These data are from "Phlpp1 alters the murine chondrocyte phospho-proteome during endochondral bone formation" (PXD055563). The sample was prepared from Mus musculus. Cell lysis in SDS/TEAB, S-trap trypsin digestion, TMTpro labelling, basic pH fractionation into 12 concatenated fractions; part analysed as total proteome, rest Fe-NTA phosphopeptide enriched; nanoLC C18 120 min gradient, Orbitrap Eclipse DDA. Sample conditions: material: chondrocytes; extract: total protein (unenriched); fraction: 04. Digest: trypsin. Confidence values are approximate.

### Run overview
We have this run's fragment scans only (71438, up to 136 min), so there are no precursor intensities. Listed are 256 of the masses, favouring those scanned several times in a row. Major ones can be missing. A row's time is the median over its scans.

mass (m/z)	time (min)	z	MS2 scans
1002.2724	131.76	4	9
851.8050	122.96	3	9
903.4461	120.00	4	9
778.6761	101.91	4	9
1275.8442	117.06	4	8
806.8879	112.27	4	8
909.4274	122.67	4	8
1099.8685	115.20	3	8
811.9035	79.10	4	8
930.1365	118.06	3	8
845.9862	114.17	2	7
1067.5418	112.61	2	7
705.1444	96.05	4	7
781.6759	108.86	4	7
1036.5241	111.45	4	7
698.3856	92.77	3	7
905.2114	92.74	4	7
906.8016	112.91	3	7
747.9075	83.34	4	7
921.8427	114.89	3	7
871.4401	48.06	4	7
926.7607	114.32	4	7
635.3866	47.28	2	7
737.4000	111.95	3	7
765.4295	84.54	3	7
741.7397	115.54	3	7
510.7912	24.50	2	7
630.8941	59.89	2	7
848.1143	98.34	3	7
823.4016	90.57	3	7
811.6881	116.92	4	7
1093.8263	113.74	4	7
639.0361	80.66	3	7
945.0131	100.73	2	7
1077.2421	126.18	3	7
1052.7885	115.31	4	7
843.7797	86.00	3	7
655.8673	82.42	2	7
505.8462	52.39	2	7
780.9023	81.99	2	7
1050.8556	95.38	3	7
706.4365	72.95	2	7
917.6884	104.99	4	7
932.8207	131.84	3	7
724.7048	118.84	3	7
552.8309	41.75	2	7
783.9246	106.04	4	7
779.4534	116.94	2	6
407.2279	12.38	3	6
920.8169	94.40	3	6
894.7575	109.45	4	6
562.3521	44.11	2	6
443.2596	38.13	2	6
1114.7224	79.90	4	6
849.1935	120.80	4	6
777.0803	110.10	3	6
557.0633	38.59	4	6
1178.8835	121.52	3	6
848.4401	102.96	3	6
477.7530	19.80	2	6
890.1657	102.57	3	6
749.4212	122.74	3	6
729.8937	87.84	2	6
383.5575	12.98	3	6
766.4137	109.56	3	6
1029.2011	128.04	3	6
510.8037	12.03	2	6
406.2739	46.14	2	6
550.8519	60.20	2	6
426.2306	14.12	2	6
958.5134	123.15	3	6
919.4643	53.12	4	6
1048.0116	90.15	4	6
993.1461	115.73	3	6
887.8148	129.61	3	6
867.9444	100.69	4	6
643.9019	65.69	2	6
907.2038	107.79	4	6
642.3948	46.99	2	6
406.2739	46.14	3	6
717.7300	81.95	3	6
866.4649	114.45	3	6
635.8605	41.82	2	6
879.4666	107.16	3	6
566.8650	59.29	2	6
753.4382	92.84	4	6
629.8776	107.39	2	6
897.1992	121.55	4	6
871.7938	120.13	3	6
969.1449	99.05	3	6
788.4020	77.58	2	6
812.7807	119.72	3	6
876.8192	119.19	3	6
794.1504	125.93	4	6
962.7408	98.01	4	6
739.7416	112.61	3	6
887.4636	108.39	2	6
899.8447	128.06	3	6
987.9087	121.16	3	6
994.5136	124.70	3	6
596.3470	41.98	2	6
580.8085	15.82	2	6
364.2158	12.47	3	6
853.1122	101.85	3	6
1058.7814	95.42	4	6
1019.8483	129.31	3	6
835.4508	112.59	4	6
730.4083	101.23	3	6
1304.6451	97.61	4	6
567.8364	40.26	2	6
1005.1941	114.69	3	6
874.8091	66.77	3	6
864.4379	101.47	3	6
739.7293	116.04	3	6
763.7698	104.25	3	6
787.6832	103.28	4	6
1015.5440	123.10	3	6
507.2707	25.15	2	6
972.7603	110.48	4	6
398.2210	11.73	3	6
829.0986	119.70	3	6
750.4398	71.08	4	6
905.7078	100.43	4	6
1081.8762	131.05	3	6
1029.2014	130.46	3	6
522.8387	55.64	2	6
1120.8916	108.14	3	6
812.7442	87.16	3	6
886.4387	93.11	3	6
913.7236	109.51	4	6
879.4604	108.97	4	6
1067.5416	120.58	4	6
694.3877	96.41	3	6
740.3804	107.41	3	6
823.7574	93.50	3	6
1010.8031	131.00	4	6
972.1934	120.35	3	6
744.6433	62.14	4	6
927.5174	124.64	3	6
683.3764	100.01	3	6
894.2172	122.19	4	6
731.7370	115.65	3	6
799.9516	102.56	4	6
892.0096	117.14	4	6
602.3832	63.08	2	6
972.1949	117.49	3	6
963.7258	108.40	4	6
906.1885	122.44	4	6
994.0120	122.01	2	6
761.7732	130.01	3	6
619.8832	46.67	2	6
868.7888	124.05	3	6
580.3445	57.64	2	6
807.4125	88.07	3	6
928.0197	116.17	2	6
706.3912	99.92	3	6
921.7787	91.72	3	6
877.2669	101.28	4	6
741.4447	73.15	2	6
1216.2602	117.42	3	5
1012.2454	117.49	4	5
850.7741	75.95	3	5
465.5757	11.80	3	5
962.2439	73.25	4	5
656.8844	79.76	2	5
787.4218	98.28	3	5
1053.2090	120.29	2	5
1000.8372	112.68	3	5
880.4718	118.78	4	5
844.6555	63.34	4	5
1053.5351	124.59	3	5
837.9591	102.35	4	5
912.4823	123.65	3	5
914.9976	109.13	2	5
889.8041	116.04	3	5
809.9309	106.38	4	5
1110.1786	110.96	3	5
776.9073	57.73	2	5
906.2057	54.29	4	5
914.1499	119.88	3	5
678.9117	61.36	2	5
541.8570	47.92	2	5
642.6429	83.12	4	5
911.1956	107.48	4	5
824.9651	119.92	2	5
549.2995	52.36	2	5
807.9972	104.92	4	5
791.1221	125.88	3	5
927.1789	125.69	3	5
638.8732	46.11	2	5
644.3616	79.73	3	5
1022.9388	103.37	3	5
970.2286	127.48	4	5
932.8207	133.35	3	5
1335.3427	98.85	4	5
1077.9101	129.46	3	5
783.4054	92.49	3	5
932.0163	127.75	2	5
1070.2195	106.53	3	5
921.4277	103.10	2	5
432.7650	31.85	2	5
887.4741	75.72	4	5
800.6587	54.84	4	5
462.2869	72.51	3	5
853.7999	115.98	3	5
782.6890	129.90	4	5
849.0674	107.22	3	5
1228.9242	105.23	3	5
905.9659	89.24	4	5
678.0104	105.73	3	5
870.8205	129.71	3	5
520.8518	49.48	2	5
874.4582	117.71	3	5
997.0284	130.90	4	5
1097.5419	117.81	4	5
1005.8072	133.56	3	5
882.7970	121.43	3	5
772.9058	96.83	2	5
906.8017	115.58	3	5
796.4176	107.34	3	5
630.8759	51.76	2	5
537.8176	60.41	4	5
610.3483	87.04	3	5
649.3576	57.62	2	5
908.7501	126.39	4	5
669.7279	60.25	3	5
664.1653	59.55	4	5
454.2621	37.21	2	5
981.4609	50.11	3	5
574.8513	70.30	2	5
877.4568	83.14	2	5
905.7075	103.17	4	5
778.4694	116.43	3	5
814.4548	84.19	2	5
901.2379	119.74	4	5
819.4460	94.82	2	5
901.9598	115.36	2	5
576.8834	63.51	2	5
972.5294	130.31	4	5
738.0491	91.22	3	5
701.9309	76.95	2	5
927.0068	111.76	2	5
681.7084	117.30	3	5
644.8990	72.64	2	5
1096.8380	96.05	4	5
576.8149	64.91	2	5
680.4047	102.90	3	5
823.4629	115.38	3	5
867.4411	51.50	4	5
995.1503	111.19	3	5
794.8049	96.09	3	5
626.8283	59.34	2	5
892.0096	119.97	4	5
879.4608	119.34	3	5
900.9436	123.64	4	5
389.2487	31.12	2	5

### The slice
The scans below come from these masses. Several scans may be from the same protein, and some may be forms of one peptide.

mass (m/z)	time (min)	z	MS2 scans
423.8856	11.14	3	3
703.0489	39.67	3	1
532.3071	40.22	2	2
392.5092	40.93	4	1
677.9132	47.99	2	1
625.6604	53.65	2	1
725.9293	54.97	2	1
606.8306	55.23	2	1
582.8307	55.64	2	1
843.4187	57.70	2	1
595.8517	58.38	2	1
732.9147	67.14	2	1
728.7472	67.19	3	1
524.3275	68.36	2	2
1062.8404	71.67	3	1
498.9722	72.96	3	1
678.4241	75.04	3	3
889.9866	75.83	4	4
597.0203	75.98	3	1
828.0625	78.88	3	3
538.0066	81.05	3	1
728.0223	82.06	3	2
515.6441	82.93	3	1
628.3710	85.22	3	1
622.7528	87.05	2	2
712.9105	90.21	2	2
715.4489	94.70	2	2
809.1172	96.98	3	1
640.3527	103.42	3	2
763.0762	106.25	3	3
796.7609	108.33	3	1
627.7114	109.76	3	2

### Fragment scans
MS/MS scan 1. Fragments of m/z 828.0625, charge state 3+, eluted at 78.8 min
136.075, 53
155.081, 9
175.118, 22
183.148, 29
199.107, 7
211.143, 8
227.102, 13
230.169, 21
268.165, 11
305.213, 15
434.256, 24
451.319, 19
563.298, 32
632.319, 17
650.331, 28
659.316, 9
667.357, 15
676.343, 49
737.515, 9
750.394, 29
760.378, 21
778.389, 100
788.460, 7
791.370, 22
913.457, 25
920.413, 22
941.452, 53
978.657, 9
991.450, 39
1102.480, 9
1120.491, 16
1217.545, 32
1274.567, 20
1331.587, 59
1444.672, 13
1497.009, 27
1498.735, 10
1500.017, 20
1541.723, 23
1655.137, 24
Candidate: [TMTpro]-EESQYPLGGPEAEDQMLER - 99%
Peak identities: 136.075 -> immonium Y | 155.081 -> internal GP | 175.118 -> y1+ | 183.148 -> internal PL-CO | 199.107 -> internal PE-CO | 211.143 -> internal PL | 227.102 -> internal PE | 268.165 -> internal PLG | 305.213 -> intact tag | 434.256 -> b1+ | 563.298 -> b2+ | 632.319 -> b3-H2O+ | 650.331 -> b3+ | 659.316 -> y5-NH3+ | 676.343 -> y5+ | 750.394 -> a4+ | 760.378 -> b4-H2O+ | 778.389 -> b4+ | 791.370 -> y6+ | 913.457 -> a5+ | 920.413 -> y7+ | 941.452 -> b5+ | 991.450 -> y8+ | 1102.480 -> y9-H2O+ | 1120.491 -> y9+ | 1217.545 -> y10+ | 1274.567 -> y11+ | 1331.587 -> y12+ | 1444.672 -> y13+ | 1541.723 -> y14+

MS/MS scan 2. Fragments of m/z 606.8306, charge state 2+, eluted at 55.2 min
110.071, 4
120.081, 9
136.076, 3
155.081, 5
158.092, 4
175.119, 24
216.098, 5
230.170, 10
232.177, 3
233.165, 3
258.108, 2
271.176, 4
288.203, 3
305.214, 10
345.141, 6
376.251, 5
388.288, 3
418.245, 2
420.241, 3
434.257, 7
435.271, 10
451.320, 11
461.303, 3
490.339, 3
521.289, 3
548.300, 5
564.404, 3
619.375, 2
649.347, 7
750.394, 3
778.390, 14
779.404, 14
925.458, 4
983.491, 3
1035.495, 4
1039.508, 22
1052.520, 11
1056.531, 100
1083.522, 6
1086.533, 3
Candidate: [TMTpro]-ESQEFLR - 99%
Peak identities: 120.081 -> immonium F | 158.092 -> y1-NH3+ | 175.119 -> y1+ | 271.176 -> y2-NH3+ | 288.203 -> y2+ | 305.214 -> intact tag | 345.141 -> internal SQE | 418.245 -> y3-NH3+ | 434.257 -> b1+ | 435.271 -> y3+ | 521.289 -> b2+ | 649.347 -> b3+ | 750.394 -> a4+ | 778.390 -> b4+ | 779.404 -> y6+ | 925.458 -> b5+

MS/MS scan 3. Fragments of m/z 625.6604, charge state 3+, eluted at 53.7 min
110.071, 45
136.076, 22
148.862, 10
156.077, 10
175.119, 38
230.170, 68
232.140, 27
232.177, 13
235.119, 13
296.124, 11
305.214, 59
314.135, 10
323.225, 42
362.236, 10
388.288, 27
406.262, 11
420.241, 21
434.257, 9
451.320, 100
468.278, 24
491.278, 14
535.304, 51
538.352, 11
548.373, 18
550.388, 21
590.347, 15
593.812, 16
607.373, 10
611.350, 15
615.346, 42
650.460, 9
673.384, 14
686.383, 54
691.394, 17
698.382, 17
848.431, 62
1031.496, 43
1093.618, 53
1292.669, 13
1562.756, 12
Candidate: [TMTpro]-TEPTDISESC[Carbamidomethyl]K[TMTpro] - 99%
Peak identities: 296.124 -> internal PTD-H2O | 305.214 -> intact tag | 314.135 -> internal PTD | 406.262 -> b1+ | 451.320 -> y1+ | 535.304 -> b2+ | 611.350 -> y2+ | 698.382 -> y3+ | 848.431 -> b5+

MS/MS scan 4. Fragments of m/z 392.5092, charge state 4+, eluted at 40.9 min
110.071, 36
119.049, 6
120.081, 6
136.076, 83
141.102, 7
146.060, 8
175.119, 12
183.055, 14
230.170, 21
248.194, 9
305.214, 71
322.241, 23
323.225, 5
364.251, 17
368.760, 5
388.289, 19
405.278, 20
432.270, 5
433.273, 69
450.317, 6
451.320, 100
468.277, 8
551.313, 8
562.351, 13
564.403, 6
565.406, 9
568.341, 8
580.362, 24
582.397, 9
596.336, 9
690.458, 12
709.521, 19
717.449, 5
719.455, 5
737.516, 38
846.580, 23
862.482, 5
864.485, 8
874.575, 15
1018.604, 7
Candidate: no peptide assigned

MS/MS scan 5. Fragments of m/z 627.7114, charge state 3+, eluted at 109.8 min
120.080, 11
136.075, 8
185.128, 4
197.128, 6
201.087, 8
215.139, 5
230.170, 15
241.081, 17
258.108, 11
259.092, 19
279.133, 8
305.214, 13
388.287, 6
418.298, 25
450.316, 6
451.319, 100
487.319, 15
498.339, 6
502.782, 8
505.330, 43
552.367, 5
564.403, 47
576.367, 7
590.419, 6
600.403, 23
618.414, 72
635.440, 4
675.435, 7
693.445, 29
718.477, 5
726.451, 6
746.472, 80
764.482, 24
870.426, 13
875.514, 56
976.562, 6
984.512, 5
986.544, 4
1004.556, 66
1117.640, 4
Candidate: [TMTpro]-LSLQEELAELK[TMTpro] - 99%
Peak identities: 185.128 -> internal LA | 201.087 -> internal AE | 241.081 -> internal EE-H2O | 258.108 -> internal QE | 259.092 -> internal EE | 305.214 -> intact tag | 418.298 -> b1+ | 451.319 -> y1+ | 487.319 -> b2-H2O+ | 505.330 -> b2+ | 564.403 -> y2+ | 590.419 -> a3+ | 600.403 -> b3-H2O+ | 618.414 -> b3+ | 675.435 -> y3-H2O+ | 693.445 -> y3+ | 718.477 -> a4+ | 746.472 -> b4+ | 764.482 -> y4+ | 875.514 -> b5+ | 976.562 -> a6+ | 986.544 -> b6-H2O+ | 1004.556 -> b6+ | 1117.640 -> b7+

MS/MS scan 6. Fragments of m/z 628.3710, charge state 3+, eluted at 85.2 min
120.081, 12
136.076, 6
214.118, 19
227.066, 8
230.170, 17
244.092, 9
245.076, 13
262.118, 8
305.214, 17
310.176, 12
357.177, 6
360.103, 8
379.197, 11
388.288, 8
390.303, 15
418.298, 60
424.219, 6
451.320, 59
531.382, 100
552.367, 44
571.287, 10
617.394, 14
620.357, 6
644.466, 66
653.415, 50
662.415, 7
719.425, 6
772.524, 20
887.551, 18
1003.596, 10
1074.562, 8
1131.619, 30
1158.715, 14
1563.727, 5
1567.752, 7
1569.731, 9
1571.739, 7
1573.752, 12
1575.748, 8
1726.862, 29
Candidate: [TMTpro]-IILQDEDVTTK[TMTpro] - 99%
Peak identities: 227.066 -> internal DE-H2O | 244.092 -> internal QD | 245.076 -> internal DE | 305.214 -> intact tag | 357.177 -> internal LQD | 360.103 -> internal DED | 390.303 -> a1+ | 418.298 -> b1+ | 451.320 -> y1+ | 531.382 -> b2+ | 552.367 -> y2+ | 644.466 -> b3+ | 653.415 -> y3+ | 772.524 -> b4+ | 887.551 -> b5+ | 1131.619 -> b7+

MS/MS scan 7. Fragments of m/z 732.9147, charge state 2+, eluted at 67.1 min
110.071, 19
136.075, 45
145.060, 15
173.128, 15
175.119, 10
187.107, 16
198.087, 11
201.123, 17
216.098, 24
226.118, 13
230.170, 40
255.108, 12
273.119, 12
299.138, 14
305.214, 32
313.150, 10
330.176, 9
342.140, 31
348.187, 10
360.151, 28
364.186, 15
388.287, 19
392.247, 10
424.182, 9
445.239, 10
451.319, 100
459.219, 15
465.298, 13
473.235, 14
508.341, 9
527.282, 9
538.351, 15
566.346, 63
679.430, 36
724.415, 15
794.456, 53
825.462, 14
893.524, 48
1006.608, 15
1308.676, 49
Candidate: VSGSQIVDIDK[TMTpro] - 99%
Peak identities: 145.060 -> internal SG | 187.107 -> b2+ | 198.087 -> internal SQ-H2O | 216.098 -> internal SQ | 226.118 -> b3-H2O+ | 255.108 -> internal GSQ-H2O | 273.119 -> internal GSQ | 305.214 -> intact tag | 313.150 -> b4-H2O+ | 360.151 -> internal SGSQ | 451.319 -> y1+ | 459.219 -> b5+ | 566.346 -> y2+ | 679.430 -> y3+ | 794.456 -> y4+ | 893.524 -> y5+ | 1006.608 -> y6+

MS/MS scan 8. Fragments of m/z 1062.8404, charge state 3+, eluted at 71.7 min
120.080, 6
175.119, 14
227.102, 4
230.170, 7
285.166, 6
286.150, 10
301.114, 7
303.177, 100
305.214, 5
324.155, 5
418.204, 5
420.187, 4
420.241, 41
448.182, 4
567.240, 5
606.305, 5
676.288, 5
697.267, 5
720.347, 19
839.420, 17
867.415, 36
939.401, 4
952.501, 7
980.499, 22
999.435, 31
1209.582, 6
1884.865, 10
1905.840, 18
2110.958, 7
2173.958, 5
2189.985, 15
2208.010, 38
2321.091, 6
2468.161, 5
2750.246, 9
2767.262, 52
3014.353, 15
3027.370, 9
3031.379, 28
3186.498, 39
Candidate: [TMTpro]-NGENFIPPENETQGSLRPPEEEDQR - 90%
Peak identities: 120.080 -> immonium F | 175.119 -> y1+ | 227.102 -> internal PE | 285.166 -> y2-H2O+ | 286.150 -> y2-NH3+ | 301.114 -> internal GEN | 303.177 -> y2+ | 305.214 -> intact tag | 324.155 -> internal PPE | 418.204 -> y3+ | 448.182 -> internal GENF | 567.240 -> internal PPENE | 676.288 -> y5+ | 697.267 -> internal PPEEED | 999.435 -> y8+ | 1884.865 -> y16+ | 2110.958 -> y18+ | 2189.985 -> y19-H2O+ | 2208.010 -> y19+ | 2321.091 -> y20+ | 2468.161 -> y21+ | 2750.246 -> y24-H2O+

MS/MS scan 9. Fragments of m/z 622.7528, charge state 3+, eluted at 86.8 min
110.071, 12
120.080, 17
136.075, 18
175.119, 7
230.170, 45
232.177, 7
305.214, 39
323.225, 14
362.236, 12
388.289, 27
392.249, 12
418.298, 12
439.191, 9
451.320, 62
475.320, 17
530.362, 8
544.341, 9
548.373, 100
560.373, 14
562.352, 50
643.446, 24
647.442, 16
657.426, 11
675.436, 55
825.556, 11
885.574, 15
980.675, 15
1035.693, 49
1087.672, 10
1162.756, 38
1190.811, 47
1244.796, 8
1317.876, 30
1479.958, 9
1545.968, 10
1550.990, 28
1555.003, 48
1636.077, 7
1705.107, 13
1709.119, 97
Candidate: [TMTpro]-GLSLPIK[TMTpro]PK[TMTpro] via the M+1 peak - 99%
Peak identities: 305.214 -> intact tag | 362.236 -> b1+ | 451.320 -> y1+ | 475.320 -> b2+ | 530.362 -> y2-H2O+ | 544.341 -> b3-H2O+ | 548.373 -> y2+ | 562.352 -> b3+ | 643.446 -> internal PIK[TMTpro] | 647.442 -> a4+ | 657.426 -> b4-H2O+ | 675.436 -> b4+ | 885.574 -> b6+ | 980.675 -> y3+ | 1190.811 -> y5+ | 1317.876 -> b7+

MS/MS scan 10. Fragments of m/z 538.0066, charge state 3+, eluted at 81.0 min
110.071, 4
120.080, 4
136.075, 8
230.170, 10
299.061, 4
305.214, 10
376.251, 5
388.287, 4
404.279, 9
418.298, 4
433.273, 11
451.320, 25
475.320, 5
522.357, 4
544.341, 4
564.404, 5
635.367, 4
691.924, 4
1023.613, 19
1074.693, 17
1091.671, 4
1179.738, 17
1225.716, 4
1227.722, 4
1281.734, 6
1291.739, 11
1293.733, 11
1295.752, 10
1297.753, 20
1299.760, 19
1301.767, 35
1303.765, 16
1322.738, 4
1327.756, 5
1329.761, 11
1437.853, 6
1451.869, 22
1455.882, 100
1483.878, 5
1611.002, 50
Candidate: [TMTpro]-QALTSRTVK[TMTpro] - 30%
Peak identities: 305.214 -> intact tag | 404.279 -> y4++ | 433.273 -> b1+ | 451.320 -> y1+ | 1091.671 -> y7-NH3+ | 1179.738 -> y8+

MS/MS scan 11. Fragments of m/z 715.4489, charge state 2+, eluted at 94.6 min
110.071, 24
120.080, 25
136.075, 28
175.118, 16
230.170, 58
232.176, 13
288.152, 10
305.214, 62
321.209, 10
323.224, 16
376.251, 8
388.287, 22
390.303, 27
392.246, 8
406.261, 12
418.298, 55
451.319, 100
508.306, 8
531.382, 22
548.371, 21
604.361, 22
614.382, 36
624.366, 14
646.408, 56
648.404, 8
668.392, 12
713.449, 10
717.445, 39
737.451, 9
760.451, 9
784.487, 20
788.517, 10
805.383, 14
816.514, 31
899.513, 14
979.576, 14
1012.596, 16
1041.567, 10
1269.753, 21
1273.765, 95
Candidate: [TMTpro]-LLDAVYK[TMTpro] - 90%; alternatively [TMTpro]-ILDAVYK[TMTpro] - 5%
The I/L forms fit the peaks equally well.
Peak identities, assuming the first: 136.075 -> immonium Y | 305.214 -> intact tag | 390.303 -> a1+ | 418.298 -> b1+ | 451.319 -> y1+ | 531.382 -> b2+ | 614.382 -> y2+ | 646.408 -> b3+ | 713.449 -> y3+ | 717.445 -> b4+ | 784.487 -> y4+ | 788.517 -> a5+ | 816.514 -> b5+ | 899.513 -> y5+ | 979.576 -> b6+ | 1012.596 -> y6+

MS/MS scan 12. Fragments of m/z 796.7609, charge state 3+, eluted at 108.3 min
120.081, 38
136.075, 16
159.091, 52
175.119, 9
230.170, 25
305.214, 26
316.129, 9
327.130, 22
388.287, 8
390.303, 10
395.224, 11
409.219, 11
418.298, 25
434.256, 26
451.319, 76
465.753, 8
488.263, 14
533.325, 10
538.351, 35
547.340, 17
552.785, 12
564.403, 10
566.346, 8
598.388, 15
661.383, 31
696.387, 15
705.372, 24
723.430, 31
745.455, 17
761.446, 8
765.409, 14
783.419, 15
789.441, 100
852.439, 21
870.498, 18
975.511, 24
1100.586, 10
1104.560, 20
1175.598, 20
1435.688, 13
Candidate: [TMTpro]-ELNQWEALTEFGQSK[TMTpro] - 99%
Peak identities: 120.081 -> immonium F | 159.091 -> immonium W | 305.214 -> intact tag | 316.129 -> internal WE | 434.256 -> b1+ | 451.319 -> y1+ | 538.351 -> y2+ | 547.340 -> b2+ | 661.383 -> b3+ | 723.430 -> y4+ | 761.446 -> a4+ | 789.441 -> b4+ | 870.498 -> y5+ | 975.511 -> b5+ | 1100.586 -> y7+ | 1104.560 -> b6+ | 1175.598 -> b7+

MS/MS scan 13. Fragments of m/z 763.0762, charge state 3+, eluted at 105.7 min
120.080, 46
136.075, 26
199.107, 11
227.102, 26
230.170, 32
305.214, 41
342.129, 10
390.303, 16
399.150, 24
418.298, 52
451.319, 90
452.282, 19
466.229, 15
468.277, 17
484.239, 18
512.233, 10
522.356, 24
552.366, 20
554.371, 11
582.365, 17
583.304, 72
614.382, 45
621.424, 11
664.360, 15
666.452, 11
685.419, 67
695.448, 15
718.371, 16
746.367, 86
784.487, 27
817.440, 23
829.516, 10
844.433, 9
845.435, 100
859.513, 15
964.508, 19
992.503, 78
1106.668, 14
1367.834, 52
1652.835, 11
Candidate: [TMTpro]-YDYVFPEN[Deamidated]GLVAYK[TMTpro] - 90%
Peak identities: 120.080 -> immonium F | 136.075 -> immonium Y | 199.107 -> internal PE-CO | 227.102 -> internal PE | 305.214 -> intact tag | 342.129 -> internal PEN[Deamidated] | 399.150 -> internal PEN[Deamidated]G | 451.319 -> y1+ | 468.277 -> b1+ | 512.233 -> internal PEN[Deamidated]GL | 583.304 -> b2+ | 614.382 -> y2+ | 685.419 -> y3+ | 718.371 -> a3+ | 746.367 -> b3+ | 784.487 -> y4+ | 817.440 -> a4+ | 845.435 -> b4+ | 964.508 -> a5+ | 992.503 -> b5+

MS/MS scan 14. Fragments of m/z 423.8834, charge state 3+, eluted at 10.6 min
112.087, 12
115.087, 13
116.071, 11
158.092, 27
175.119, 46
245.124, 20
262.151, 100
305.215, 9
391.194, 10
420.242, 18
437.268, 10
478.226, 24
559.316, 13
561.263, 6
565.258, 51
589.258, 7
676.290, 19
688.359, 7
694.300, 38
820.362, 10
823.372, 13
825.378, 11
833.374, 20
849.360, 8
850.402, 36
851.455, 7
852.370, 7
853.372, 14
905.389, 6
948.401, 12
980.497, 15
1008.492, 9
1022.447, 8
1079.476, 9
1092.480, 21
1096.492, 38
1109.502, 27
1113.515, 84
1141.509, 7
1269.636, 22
Candidate: [TMTpro]-DRESSESR - 99%
Peak identities: 112.087 -> immonium R-NH3 | 158.092 -> y1-NH3+ | 175.119 -> y1+ | 245.124 -> y2-NH3+ | 262.151 -> y2+ | 305.215 -> intact tag | 391.194 -> y3+ | 420.242 -> b1+ | 478.226 -> y4+ | 559.316 -> b2-NH3+ | 565.258 -> y5+ | 676.290 -> y6-H2O+ | 688.359 -> b3-NH3+ | 694.300 -> y6+ | 833.374 -> y7-NH3+ | 850.402 -> y7+ | 980.497 -> a6+ | 1008.492 -> b6+ | 1269.636 -> prec+

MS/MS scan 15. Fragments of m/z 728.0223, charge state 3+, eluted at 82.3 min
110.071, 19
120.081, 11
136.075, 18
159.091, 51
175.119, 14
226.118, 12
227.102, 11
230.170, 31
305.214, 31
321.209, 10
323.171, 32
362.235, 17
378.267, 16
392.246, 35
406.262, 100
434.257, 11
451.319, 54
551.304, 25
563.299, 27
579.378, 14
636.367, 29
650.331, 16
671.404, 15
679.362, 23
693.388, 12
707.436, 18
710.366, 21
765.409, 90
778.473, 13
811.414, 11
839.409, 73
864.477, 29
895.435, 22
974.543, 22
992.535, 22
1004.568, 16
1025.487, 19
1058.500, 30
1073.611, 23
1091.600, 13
Candidate: [TMTpro]-EEFEWVYTDQPHAAR - 99%
Peak identities: 110.071 -> immonium H | 120.081 -> immonium F | 136.075 -> immonium Y | 159.091 -> immonium W | 175.119 -> y1+ | 226.118 -> internal QP | 305.214 -> intact tag | 406.262 -> a1+ | 434.257 -> b1+ | 551.304 -> y5+ | 563.299 -> b2+ | 679.362 -> y6+ | 710.366 -> b3+ | 811.414 -> a4+ | 839.409 -> b4+ | 895.435 -> y8+ | 1025.487 -> b5+ | 1058.500 -> y9+
Looks chimeric with: [TMTpro]-SPFEVQVSPEAGAQK[TMTpro]/3 at m/z 728.07, with 451.319 -> y1+ | 579.378 -> y2+ | 636.367 -> b3+ | 707.436 -> y4+ | 765.409 -> b4+ | 778.473 -> y5+ | 864.477 -> b5+ | 992.535 -> b6+ | 1004.568 -> y7+ | 1091.600 -> b7+

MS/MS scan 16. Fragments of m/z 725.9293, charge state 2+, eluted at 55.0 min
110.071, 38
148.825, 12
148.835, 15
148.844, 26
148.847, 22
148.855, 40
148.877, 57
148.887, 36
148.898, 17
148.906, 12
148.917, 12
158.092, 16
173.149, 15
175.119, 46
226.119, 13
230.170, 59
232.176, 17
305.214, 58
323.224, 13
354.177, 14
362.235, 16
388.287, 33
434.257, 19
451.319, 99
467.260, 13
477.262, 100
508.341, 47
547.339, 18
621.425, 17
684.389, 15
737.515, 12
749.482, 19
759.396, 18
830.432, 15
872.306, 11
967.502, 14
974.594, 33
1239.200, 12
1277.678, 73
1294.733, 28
Candidate: [TMTpro]-GDPQGALGK[TMTpro] - 99%
Peak identities: 305.214 -> intact tag | 354.177 -> internal PQGA | 362.235 -> b1+ | 451.319 -> y1+ | 467.260 -> internal PQGAL | 477.262 -> b2+ | 508.341 -> y2+ | 621.425 -> y3+ | 749.482 -> y5+ | 759.396 -> b5+ | 830.432 -> b6+ | 974.594 -> y7+

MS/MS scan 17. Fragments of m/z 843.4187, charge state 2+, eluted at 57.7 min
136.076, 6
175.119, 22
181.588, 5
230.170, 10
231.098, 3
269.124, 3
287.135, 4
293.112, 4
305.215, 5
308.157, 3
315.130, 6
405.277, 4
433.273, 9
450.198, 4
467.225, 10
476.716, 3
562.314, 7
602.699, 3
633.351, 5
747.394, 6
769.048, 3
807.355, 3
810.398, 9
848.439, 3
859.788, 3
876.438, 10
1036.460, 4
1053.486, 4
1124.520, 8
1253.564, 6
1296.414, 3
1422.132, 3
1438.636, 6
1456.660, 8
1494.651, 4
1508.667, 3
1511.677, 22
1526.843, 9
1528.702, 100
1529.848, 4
Candidate: [TMTpro]-QEANELTEYER - 99%
Peak identities: 136.076 -> immonium Y | 175.119 -> y1+ | 287.135 -> y2-NH3+ | 305.215 -> intact tag | 315.130 -> internal EAN | 405.277 -> a1+ | 433.273 -> b1+ | 450.198 -> y3-NH3+ | 467.225 -> y3+ | 562.314 -> b2+ | 633.351 -> b3+ | 747.394 -> b4+ | 810.398 -> y6+ | 848.439 -> a5+ | 876.438 -> b5+ | 1036.460 -> y8-NH3+ | 1053.486 -> y8+ | 1124.520 -> y9+ | 1253.564 -> y10+

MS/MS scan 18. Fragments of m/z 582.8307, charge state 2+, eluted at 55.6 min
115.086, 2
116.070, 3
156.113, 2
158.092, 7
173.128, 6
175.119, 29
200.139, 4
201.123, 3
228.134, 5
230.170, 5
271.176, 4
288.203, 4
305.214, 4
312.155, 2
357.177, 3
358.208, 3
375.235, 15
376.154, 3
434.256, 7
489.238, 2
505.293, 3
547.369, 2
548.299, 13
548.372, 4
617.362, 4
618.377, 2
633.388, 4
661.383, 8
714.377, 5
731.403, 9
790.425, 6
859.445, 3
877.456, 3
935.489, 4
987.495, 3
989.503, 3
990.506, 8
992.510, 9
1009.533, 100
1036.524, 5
Candidate: [TMTpro]-ENLESLR - 99%
Peak identities: 158.092 -> y1-NH3+ | 175.119 -> y1+ | 271.176 -> y2-NH3+ | 288.203 -> y2+ | 305.214 -> intact tag | 357.177 -> internal NLE | 358.208 -> y3-NH3+ | 375.235 -> y3+ | 434.256 -> b1+ | 548.299 -> b2+ | 617.362 -> y5+ | 633.388 -> a3+ | 661.383 -> b3+ | 714.377 -> y6-NH3+ | 731.403 -> y6+ | 790.425 -> b4+ | 859.445 -> b5-H2O+ | 877.456 -> b5+

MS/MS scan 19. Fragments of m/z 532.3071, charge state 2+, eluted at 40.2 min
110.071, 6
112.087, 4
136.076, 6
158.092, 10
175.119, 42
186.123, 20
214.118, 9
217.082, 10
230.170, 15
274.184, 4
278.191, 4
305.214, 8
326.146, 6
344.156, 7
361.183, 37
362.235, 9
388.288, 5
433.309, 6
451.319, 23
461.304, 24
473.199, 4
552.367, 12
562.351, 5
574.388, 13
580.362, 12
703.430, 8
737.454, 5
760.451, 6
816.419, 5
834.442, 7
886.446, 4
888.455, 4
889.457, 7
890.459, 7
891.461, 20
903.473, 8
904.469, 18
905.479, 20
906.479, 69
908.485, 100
Candidate: [TMTpro]-GVIEGER - 99%
Peak identities: 112.087 -> immonium R-NH3 | 158.092 -> y1-NH3+ | 175.119 -> y1+ | 305.214 -> intact tag | 344.156 -> y3-NH3+ | 361.183 -> y3+ | 362.235 -> b1+ | 433.309 -> a2+ | 461.304 -> b2+ | 473.199 -> y4-NH3+ | 574.388 -> b3+ | 703.430 -> b4+ | 760.451 -> b5+

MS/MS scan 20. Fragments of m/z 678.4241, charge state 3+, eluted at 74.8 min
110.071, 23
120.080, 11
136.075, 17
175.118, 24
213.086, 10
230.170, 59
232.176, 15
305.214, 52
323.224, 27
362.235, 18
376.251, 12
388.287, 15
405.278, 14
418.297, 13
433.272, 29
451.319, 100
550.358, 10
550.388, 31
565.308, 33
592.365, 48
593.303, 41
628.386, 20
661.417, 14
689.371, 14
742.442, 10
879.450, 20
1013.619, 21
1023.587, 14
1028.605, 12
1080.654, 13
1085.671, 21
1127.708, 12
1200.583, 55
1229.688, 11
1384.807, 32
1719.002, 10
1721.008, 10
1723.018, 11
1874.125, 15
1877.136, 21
Candidate: [TMTpro]-K[TMTpro]YNLQEVVK[TMTpro] - 99%
Peak identities: 136.075 -> immonium Y | 305.214 -> intact tag | 451.319 -> y1+ | 550.388 -> y2+ | 628.386 -> b5++ | 742.442 -> b7++ | 1127.708 -> b4+ | 1384.807 -> b6+

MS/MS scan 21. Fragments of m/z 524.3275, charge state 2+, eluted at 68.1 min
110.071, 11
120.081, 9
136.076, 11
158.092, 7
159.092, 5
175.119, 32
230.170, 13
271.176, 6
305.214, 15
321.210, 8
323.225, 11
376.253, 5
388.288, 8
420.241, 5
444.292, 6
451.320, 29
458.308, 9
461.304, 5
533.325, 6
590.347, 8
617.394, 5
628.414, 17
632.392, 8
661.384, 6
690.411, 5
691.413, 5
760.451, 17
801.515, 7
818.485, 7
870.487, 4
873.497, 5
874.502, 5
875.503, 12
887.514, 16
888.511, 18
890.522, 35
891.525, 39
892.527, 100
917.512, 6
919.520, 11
Candidate: [TMTpro]-DILGGIR - 30%; alternatively [TMTpro]-GVELGLR - 15%
More than one sequence is compatible with the scan.
Peak identities, assuming the first: 158.092 -> y1-NH3+ | 175.119 -> y1+ | 271.176 -> y2-NH3+ | 305.214 -> intact tag | 420.241 -> b1+ | 533.325 -> b2+ | 628.414 -> y6+ | 760.451 -> b5+

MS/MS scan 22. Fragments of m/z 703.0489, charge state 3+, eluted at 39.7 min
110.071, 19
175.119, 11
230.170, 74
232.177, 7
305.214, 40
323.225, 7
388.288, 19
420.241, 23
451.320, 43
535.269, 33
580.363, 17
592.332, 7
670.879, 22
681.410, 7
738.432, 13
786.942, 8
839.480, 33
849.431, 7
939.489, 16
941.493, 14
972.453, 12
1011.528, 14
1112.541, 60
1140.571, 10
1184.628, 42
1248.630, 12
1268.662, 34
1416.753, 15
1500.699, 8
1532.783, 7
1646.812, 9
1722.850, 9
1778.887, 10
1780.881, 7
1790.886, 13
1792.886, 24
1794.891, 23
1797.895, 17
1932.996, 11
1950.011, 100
Candidate: [TMTpro]-DDK[TMTpro]EGDTGTEK[TMTpro] - 99%
Peak identities: 305.214 -> intact tag | 420.241 -> b1+ | 451.320 -> y1+ | 535.269 -> b2+ | 580.363 -> y2+ | 681.410 -> y3+ | 738.432 -> y4+ | 786.942 -> y9++ | 839.480 -> y5+ | 1011.528 -> y7+ | 1140.571 -> y8+ | 1268.662 -> b6+

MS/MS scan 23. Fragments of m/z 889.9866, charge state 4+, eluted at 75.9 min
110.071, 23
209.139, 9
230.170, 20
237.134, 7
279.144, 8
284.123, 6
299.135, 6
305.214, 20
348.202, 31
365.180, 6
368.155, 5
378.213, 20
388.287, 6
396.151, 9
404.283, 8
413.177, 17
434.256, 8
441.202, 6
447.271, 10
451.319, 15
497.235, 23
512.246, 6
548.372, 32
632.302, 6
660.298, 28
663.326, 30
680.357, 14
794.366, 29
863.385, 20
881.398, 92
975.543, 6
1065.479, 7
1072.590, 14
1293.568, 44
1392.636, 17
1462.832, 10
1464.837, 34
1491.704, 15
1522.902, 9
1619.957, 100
Candidate: [TMTpro]-ENDMSPSNNVVPIHVPPTTENK[TMTpro]PK[TMTpro] - 99%
Peak identities: 110.071 -> immonium H | 209.139 -> internal HV-CO | 237.134 -> internal HV | 299.135 -> internal PSN | 305.214 -> intact tag | 348.202 -> internal PIH | 413.177 -> internal PSNN | 434.256 -> b1+ | 447.271 -> internal VPIH | 451.319 -> y1+ | 512.246 -> internal PSNNV | 548.372 -> y2+ | 663.326 -> b3+ | 794.366 -> b4+ | 863.385 -> b5-H2O+ | 881.398 -> b5+ | 975.543 -> internal PTTENK[TMTpro] | 1065.479 -> b7+ | 1293.568 -> b9+ | 1392.636 -> b10+ | 1491.704 -> b11+ | 1522.902 -> y8+ | 1619.957 -> y9+

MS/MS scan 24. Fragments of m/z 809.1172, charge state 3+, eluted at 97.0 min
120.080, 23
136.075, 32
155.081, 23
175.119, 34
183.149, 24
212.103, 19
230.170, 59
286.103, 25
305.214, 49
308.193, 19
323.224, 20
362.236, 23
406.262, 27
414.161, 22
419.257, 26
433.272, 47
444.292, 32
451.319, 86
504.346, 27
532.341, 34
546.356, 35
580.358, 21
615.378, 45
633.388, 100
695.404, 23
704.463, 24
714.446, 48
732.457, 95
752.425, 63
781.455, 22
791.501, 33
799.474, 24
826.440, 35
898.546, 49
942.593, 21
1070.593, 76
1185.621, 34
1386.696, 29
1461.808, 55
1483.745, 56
Candidate: [TMTpro]-QLSVPIPGGSN[Deamidated]GDVQQVGVIR - 99%
Peak identities: 155.081 -> internal PG | 175.119 -> y1+ | 212.103 -> internal PGG | 305.214 -> intact tag | 414.161 -> internal PGGSN[Deamidated] | 433.272 -> b1+ | 444.292 -> y4+ | 546.356 -> b2+ | 615.378 -> b3-H2O+ | 633.388 -> b3+ | 704.463 -> a4+ | 714.446 -> b4-H2O+ | 732.457 -> b4+ | 799.474 -> y7+ | 898.546 -> y8+ | 942.593 -> b6+ | 1070.593 -> y10+ | 1185.621 -> y11+ | 1386.696 -> y14+ | 1483.745 -> y15+

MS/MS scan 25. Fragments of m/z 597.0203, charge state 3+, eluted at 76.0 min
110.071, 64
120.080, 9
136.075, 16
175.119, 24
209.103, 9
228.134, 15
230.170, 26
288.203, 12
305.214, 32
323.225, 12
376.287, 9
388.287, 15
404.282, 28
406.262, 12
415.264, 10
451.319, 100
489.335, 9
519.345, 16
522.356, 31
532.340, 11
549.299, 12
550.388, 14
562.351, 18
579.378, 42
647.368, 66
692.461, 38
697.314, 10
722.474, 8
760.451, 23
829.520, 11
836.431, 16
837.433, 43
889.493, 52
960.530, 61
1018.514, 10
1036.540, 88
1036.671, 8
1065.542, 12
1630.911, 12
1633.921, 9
Candidate: [TMTpro]-VQDLEAHLQK[TMTpro] - 99%
Peak identities: 110.071 -> immonium H | 209.103 -> internal AH | 305.214 -> intact tag | 376.287 -> a1+ | 404.282 -> b1+ | 415.264 -> y4++ | 451.319 -> y1+ | 532.340 -> b2+ | 549.299 -> b7++ | 562.351 -> y2-NH3+ | 579.378 -> y2+ | 647.368 -> b3+ | 692.461 -> y3+ | 760.451 -> b4+ | 829.520 -> y4+ | 889.493 -> b5+ | 960.530 -> b6+

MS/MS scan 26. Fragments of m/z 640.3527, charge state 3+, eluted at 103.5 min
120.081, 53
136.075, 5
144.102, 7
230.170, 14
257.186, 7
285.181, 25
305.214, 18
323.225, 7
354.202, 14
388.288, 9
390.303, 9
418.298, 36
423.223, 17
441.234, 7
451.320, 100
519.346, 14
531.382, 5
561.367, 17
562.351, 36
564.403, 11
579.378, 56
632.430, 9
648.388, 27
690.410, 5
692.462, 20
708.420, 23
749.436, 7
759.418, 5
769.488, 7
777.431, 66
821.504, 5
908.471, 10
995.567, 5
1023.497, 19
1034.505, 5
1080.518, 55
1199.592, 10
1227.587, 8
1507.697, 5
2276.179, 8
Candidate: [TMTpro]-ITEEMDGFLQK[TMTpro] - 99%
Peak identities: 120.081 -> immonium F | 305.214 -> intact tag | 390.303 -> a1+ | 418.298 -> b1+ | 451.320 -> y1+ | 519.346 -> b2+ | 561.367 -> y2-H2O+ | 562.351 -> y2-NH3+ | 579.378 -> y2+ | 648.388 -> b3+ | 692.462 -> y3+ | 749.436 -> a4+ | 759.418 -> b4-H2O+ | 777.431 -> b4+ | 908.471 -> b5+ | 1023.497 -> b6+ | 1080.518 -> b7+ | 1199.592 -> a8+ | 1227.587 -> b8+

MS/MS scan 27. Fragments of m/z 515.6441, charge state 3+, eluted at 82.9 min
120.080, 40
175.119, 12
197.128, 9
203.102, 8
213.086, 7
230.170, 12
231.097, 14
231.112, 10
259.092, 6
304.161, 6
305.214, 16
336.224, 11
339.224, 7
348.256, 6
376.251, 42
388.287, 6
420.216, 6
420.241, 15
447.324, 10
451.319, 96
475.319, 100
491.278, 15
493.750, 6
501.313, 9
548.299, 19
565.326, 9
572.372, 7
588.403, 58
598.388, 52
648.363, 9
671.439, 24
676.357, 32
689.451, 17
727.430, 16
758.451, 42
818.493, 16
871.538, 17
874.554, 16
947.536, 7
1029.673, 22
Candidate: [TMTpro]-AVITEEFK[TMTpro] - 99%
Peak identities: 120.080 -> immonium F | 203.102 -> internal TE-CO | 213.086 -> internal TE-H2O | 231.097 -> internal TE | 259.092 -> internal EE | 305.214 -> intact tag | 348.256 -> a1+ | 376.251 -> b1+ | 447.324 -> a2+ | 451.319 -> y1+ | 475.319 -> b2+ | 588.403 -> b3+ | 598.388 -> y2+ | 671.439 -> b4-H2O+ | 689.451 -> b4+ | 727.430 -> y3+ | 818.493 -> b5+ | 947.536 -> b6+

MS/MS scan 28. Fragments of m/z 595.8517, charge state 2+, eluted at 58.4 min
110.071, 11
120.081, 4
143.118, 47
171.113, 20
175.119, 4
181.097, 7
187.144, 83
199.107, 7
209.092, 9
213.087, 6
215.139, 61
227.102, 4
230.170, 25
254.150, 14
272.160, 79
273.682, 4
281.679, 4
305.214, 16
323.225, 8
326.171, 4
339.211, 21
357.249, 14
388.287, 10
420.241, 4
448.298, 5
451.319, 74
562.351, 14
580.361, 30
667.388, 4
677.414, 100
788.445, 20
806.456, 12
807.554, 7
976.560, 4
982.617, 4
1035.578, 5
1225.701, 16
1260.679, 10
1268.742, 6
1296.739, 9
Candidate: TLGIEPEK[TMTpro] - 99%
Peak identities: 143.118 -> internal LG-CO | 171.113 -> internal LG | 187.144 -> a2+ | 199.107 -> internal EP-CO | 209.092 -> internal EP-H2O | 215.139 -> b2+ | 227.102 -> internal EP | 254.150 -> b3-H2O+ | 272.160 -> b3+ | 305.214 -> intact tag | 451.319 -> y1+ | 562.351 -> y2-H2O+ | 580.361 -> y2+ | 677.414 -> y3+ | 788.445 -> y4-H2O+ | 806.456 -> y4+ | 976.560 -> y6+

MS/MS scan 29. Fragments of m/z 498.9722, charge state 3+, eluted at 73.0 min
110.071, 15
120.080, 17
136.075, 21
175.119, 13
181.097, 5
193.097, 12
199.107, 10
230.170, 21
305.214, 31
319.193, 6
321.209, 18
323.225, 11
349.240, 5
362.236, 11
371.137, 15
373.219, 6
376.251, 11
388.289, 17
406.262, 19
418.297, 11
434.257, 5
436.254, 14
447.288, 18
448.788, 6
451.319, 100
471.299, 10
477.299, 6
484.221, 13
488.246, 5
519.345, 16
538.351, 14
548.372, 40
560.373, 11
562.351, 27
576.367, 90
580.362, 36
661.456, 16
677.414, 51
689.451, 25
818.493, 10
Compared with scan 28, this peptide measures about 304.21 Da heavier. The peaks in common include that scan's y1+, y2+ and y3+. Shifted by that mass: that scan's b2+ to 519.345, b3+ to 576.367.
Candidate: [TMTpro]-TLGIEPEK[TMTpro] - 99%
Peak identities: 305.214 -> intact tag | 406.262 -> b1+ | 451.319 -> y1+ | 519.345 -> b2+ | 548.372 -> a3+ | 562.351 -> y2-H2O+ | 576.367 -> b3+ | 580.362 -> y2+ | 661.456 -> a4+ | 677.414 -> y3+ | 689.451 -> b4+ | 818.493 -> b5+

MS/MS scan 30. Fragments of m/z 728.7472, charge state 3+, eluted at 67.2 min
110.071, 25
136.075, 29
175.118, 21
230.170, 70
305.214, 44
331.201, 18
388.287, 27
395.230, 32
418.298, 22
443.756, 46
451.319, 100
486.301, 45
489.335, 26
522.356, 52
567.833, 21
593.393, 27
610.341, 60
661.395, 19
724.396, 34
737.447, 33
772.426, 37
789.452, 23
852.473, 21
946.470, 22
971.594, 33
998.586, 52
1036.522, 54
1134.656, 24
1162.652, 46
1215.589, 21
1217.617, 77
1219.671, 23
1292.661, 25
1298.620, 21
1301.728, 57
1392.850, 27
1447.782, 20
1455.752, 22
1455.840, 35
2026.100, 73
Candidate: [TMTpro]-RAEQPLYGLDGSAAK[TMTpro] - 99%
Peak identities: 136.075 -> immonium Y | 305.214 -> intact tag | 331.201 -> b3++ | 395.230 -> b4++ | 443.756 -> b5++ | 451.319 -> y1+ | 522.356 -> y2+ | 593.393 -> y3+ | 610.341 -> b8++ | 661.395 -> b3+ | 724.396 -> b10++ | 737.447 -> y5+ | 772.426 -> b4-NH3+ | 789.452 -> b4+ | 852.473 -> y6+ | 1134.656 -> a7+ | 1162.652 -> b7+ | 1219.671 -> b8+ | 1447.782 -> b10+

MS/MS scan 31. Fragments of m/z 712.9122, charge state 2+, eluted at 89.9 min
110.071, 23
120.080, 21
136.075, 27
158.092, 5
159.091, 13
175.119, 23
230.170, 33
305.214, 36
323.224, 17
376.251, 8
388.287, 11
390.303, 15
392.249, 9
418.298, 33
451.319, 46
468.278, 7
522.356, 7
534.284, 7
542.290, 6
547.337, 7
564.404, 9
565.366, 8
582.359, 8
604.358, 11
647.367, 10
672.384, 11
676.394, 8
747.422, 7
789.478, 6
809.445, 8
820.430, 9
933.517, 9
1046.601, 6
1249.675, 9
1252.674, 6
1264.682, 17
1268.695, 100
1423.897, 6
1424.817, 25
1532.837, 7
Candidate: [TMTpro]-AATGAISAVFGR - 90%
Peak identities: 120.080 -> immonium F | 158.092 -> y1-NH3+ | 175.119 -> y1+ | 305.214 -> intact tag | 376.251 -> b1+ | 676.394 -> b5+ | 789.478 -> b6+ | 1424.817 -> prec+

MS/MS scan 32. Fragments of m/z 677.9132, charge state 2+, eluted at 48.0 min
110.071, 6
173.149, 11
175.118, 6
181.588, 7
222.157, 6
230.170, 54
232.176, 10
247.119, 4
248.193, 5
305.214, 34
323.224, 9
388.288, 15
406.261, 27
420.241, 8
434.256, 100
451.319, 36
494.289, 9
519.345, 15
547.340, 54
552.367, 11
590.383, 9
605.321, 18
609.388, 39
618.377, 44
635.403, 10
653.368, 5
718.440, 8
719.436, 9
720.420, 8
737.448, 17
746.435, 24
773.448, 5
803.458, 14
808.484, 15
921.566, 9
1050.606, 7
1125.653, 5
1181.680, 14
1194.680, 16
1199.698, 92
Candidate: [TMTpro]-ELAQGTK[TMTpro] - 99%
Peak identities: 305.214 -> intact tag | 406.261 -> a1+ | 434.256 -> b1+ | 451.319 -> y1+ | 519.345 -> a2+ | 547.340 -> b2+ | 552.367 -> y2+ | 590.383 -> a3+ | 609.388 -> y3+ | 618.377 -> b3+ | 718.440 -> a4+ | 719.436 -> y4-H2O+ | 720.420 -> y4-NH3+ | 737.448 -> y4+ | 746.435 -> b4+ | 803.458 -> b5+ | 808.484 -> y5+ | 921.566 -> y6+

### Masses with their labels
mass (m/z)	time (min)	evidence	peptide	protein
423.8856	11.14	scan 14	[TMTpro]-DRESSESR	Nes
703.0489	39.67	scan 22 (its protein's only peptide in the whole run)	[TMTpro]-DDK[TMTpro]EGDTGTEK[TMTpro]	Hmgn5 (rests on one peptide)
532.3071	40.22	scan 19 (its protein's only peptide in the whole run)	[TMTpro]-GVIEGER	Ipo11 (rests on one peptide)
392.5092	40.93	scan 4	unknown	-
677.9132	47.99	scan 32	[TMTpro]-ELAQGTK[TMTpro]	Eppk1
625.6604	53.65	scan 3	[TMTpro]-TEPTDISESC[Carbamidomethyl]K[TMTpro]	Trim33
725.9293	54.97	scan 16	[TMTpro]-GDPQGALGK[TMTpro]	Eppk1
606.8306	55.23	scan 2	[TMTpro]-ESQEFLR	Nes
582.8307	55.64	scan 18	[TMTpro]-ENLESLR	Nes
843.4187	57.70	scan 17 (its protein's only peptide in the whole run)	[TMTpro]-QEANELTEYER	Polk (rests on one peptide)
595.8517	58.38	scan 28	TLGIEPEK[TMTpro]	Thumpd1
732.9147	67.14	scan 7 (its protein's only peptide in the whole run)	VSGSQIVDIDK[TMTpro]	Gabarapl2 (rests on one peptide)
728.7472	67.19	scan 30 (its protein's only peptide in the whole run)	[TMTpro]-RAEQPLYGLDGSAAK[TMTpro]	Tlk2 (rests on one peptide)
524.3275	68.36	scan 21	[TMTpro]-DILGGIR (only a guess)	-
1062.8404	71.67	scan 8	[TMTpro]-NGENFIPPENETQGSLRPPEEEDQR	Nes
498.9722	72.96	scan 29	[TMTpro]-TLGIEPEK[TMTpro]	Thumpd1
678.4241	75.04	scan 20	[TMTpro]-K[TMTpro]YNLQEVVK[TMTpro]	Thumpd1
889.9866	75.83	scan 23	[TMTpro]-ENDMSPSNNVVPIHVPPTTENK[TMTpro]PK[TMTpro]	Rab11a
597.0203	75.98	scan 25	[TMTpro]-VQDLEAHLQK[TMTpro]	Golga4
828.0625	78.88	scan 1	[TMTpro]-EESQYPLGGPEAEDQMLER	Nes
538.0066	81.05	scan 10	[TMTpro]-QALTSRTVK[TMTpro] (only a guess)	Eppk1, if the peptide is right
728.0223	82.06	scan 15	[TMTpro]-EEFEWVYTDQPHAAR	Degs1
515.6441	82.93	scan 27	[TMTpro]-AVITEEFK[TMTpro]	Fubp3
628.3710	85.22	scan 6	[TMTpro]-IILQDEDVTTK[TMTpro]	Plxna1
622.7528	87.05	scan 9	[TMTpro]-GLSLPIK[TMTpro]PK[TMTpro] via the M+1 peak	Trrap
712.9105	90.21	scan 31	[TMTpro]-AATGAISAVFGR	Trrap
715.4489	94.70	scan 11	[TMTpro]-LLDAVYK[TMTpro]	Plxna1 (or a close relative)
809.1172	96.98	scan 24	[TMTpro]-QLSVPIPGGSN[Deamidated]GDVQQVGVIR	Trim33
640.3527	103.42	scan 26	[TMTpro]-ITEEMDGFLQK[TMTpro]	Pmm2
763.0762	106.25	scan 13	[TMTpro]-YDYVFPEN[Deamidated]GLVAYK[TMTpro]	Pmm2
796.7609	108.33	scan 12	[TMTpro]-ELNQWEALTEFGQSK[TMTpro]	Trrap
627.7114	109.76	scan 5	[TMTpro]-LSLQEELAELK[TMTpro]	Golga4

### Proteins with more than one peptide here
- Scans 1, 2, 8, 14 and 18: 5 peptides of Nestin (Nes, Q6P5H2). These scans cover residues 475-482, 658-676, 924-948, 956-962 and 1025-1031 of its 1864 residues.
- Scans 3 and 24: 2 peptides of E3 ubiquitin-protein ligase TRIM33 (Trim33, Q99PP7). These scans cover residues 176-196 and 855-865 of its 1142 residues.
- Scans 5 and 25: 2 peptides of Golgin subfamily A member 4 (Golga4, Q91VW5). These scans cover residues 799-808 and 1166-1176 of its 2238 residues.
- Scans 6 and 11: 2 peptides of Plexin-A1 (Plxna1, P70206). These scans cover residues 1533-1539 and 1564-1574 of its 1894 residues. 1 of the peptides could also come from a close relative.
- Scans 9, 12 and 31: 3 peptides of Transformation/transcription domain-associated protein (Trrap, Q80YV3). These scans cover residues 761-772, 1417-1425 and 1529-1543 of its 2565 residues.
- Scans 13 and 26: 2 peptides of Phosphomannomutase 2 (Pmm2, Q9Z2M7). These scans cover residues 20-30 and 60-73 of its 242 residues.
- Scans 16 and 32: 2 peptides of Epiplakin (Eppk1, Q8R0W0). These scans cover residues 2511-2519 and 2722-2728 of its 6548 residues. Scan 10 may belong here too.
- Scans 20, 28 and 29: 2 peptides of THUMP domain-containing protein 1 (Thumpd1, Q99J36). These scans cover residues 132-139 and 261-269 of its 350 residues.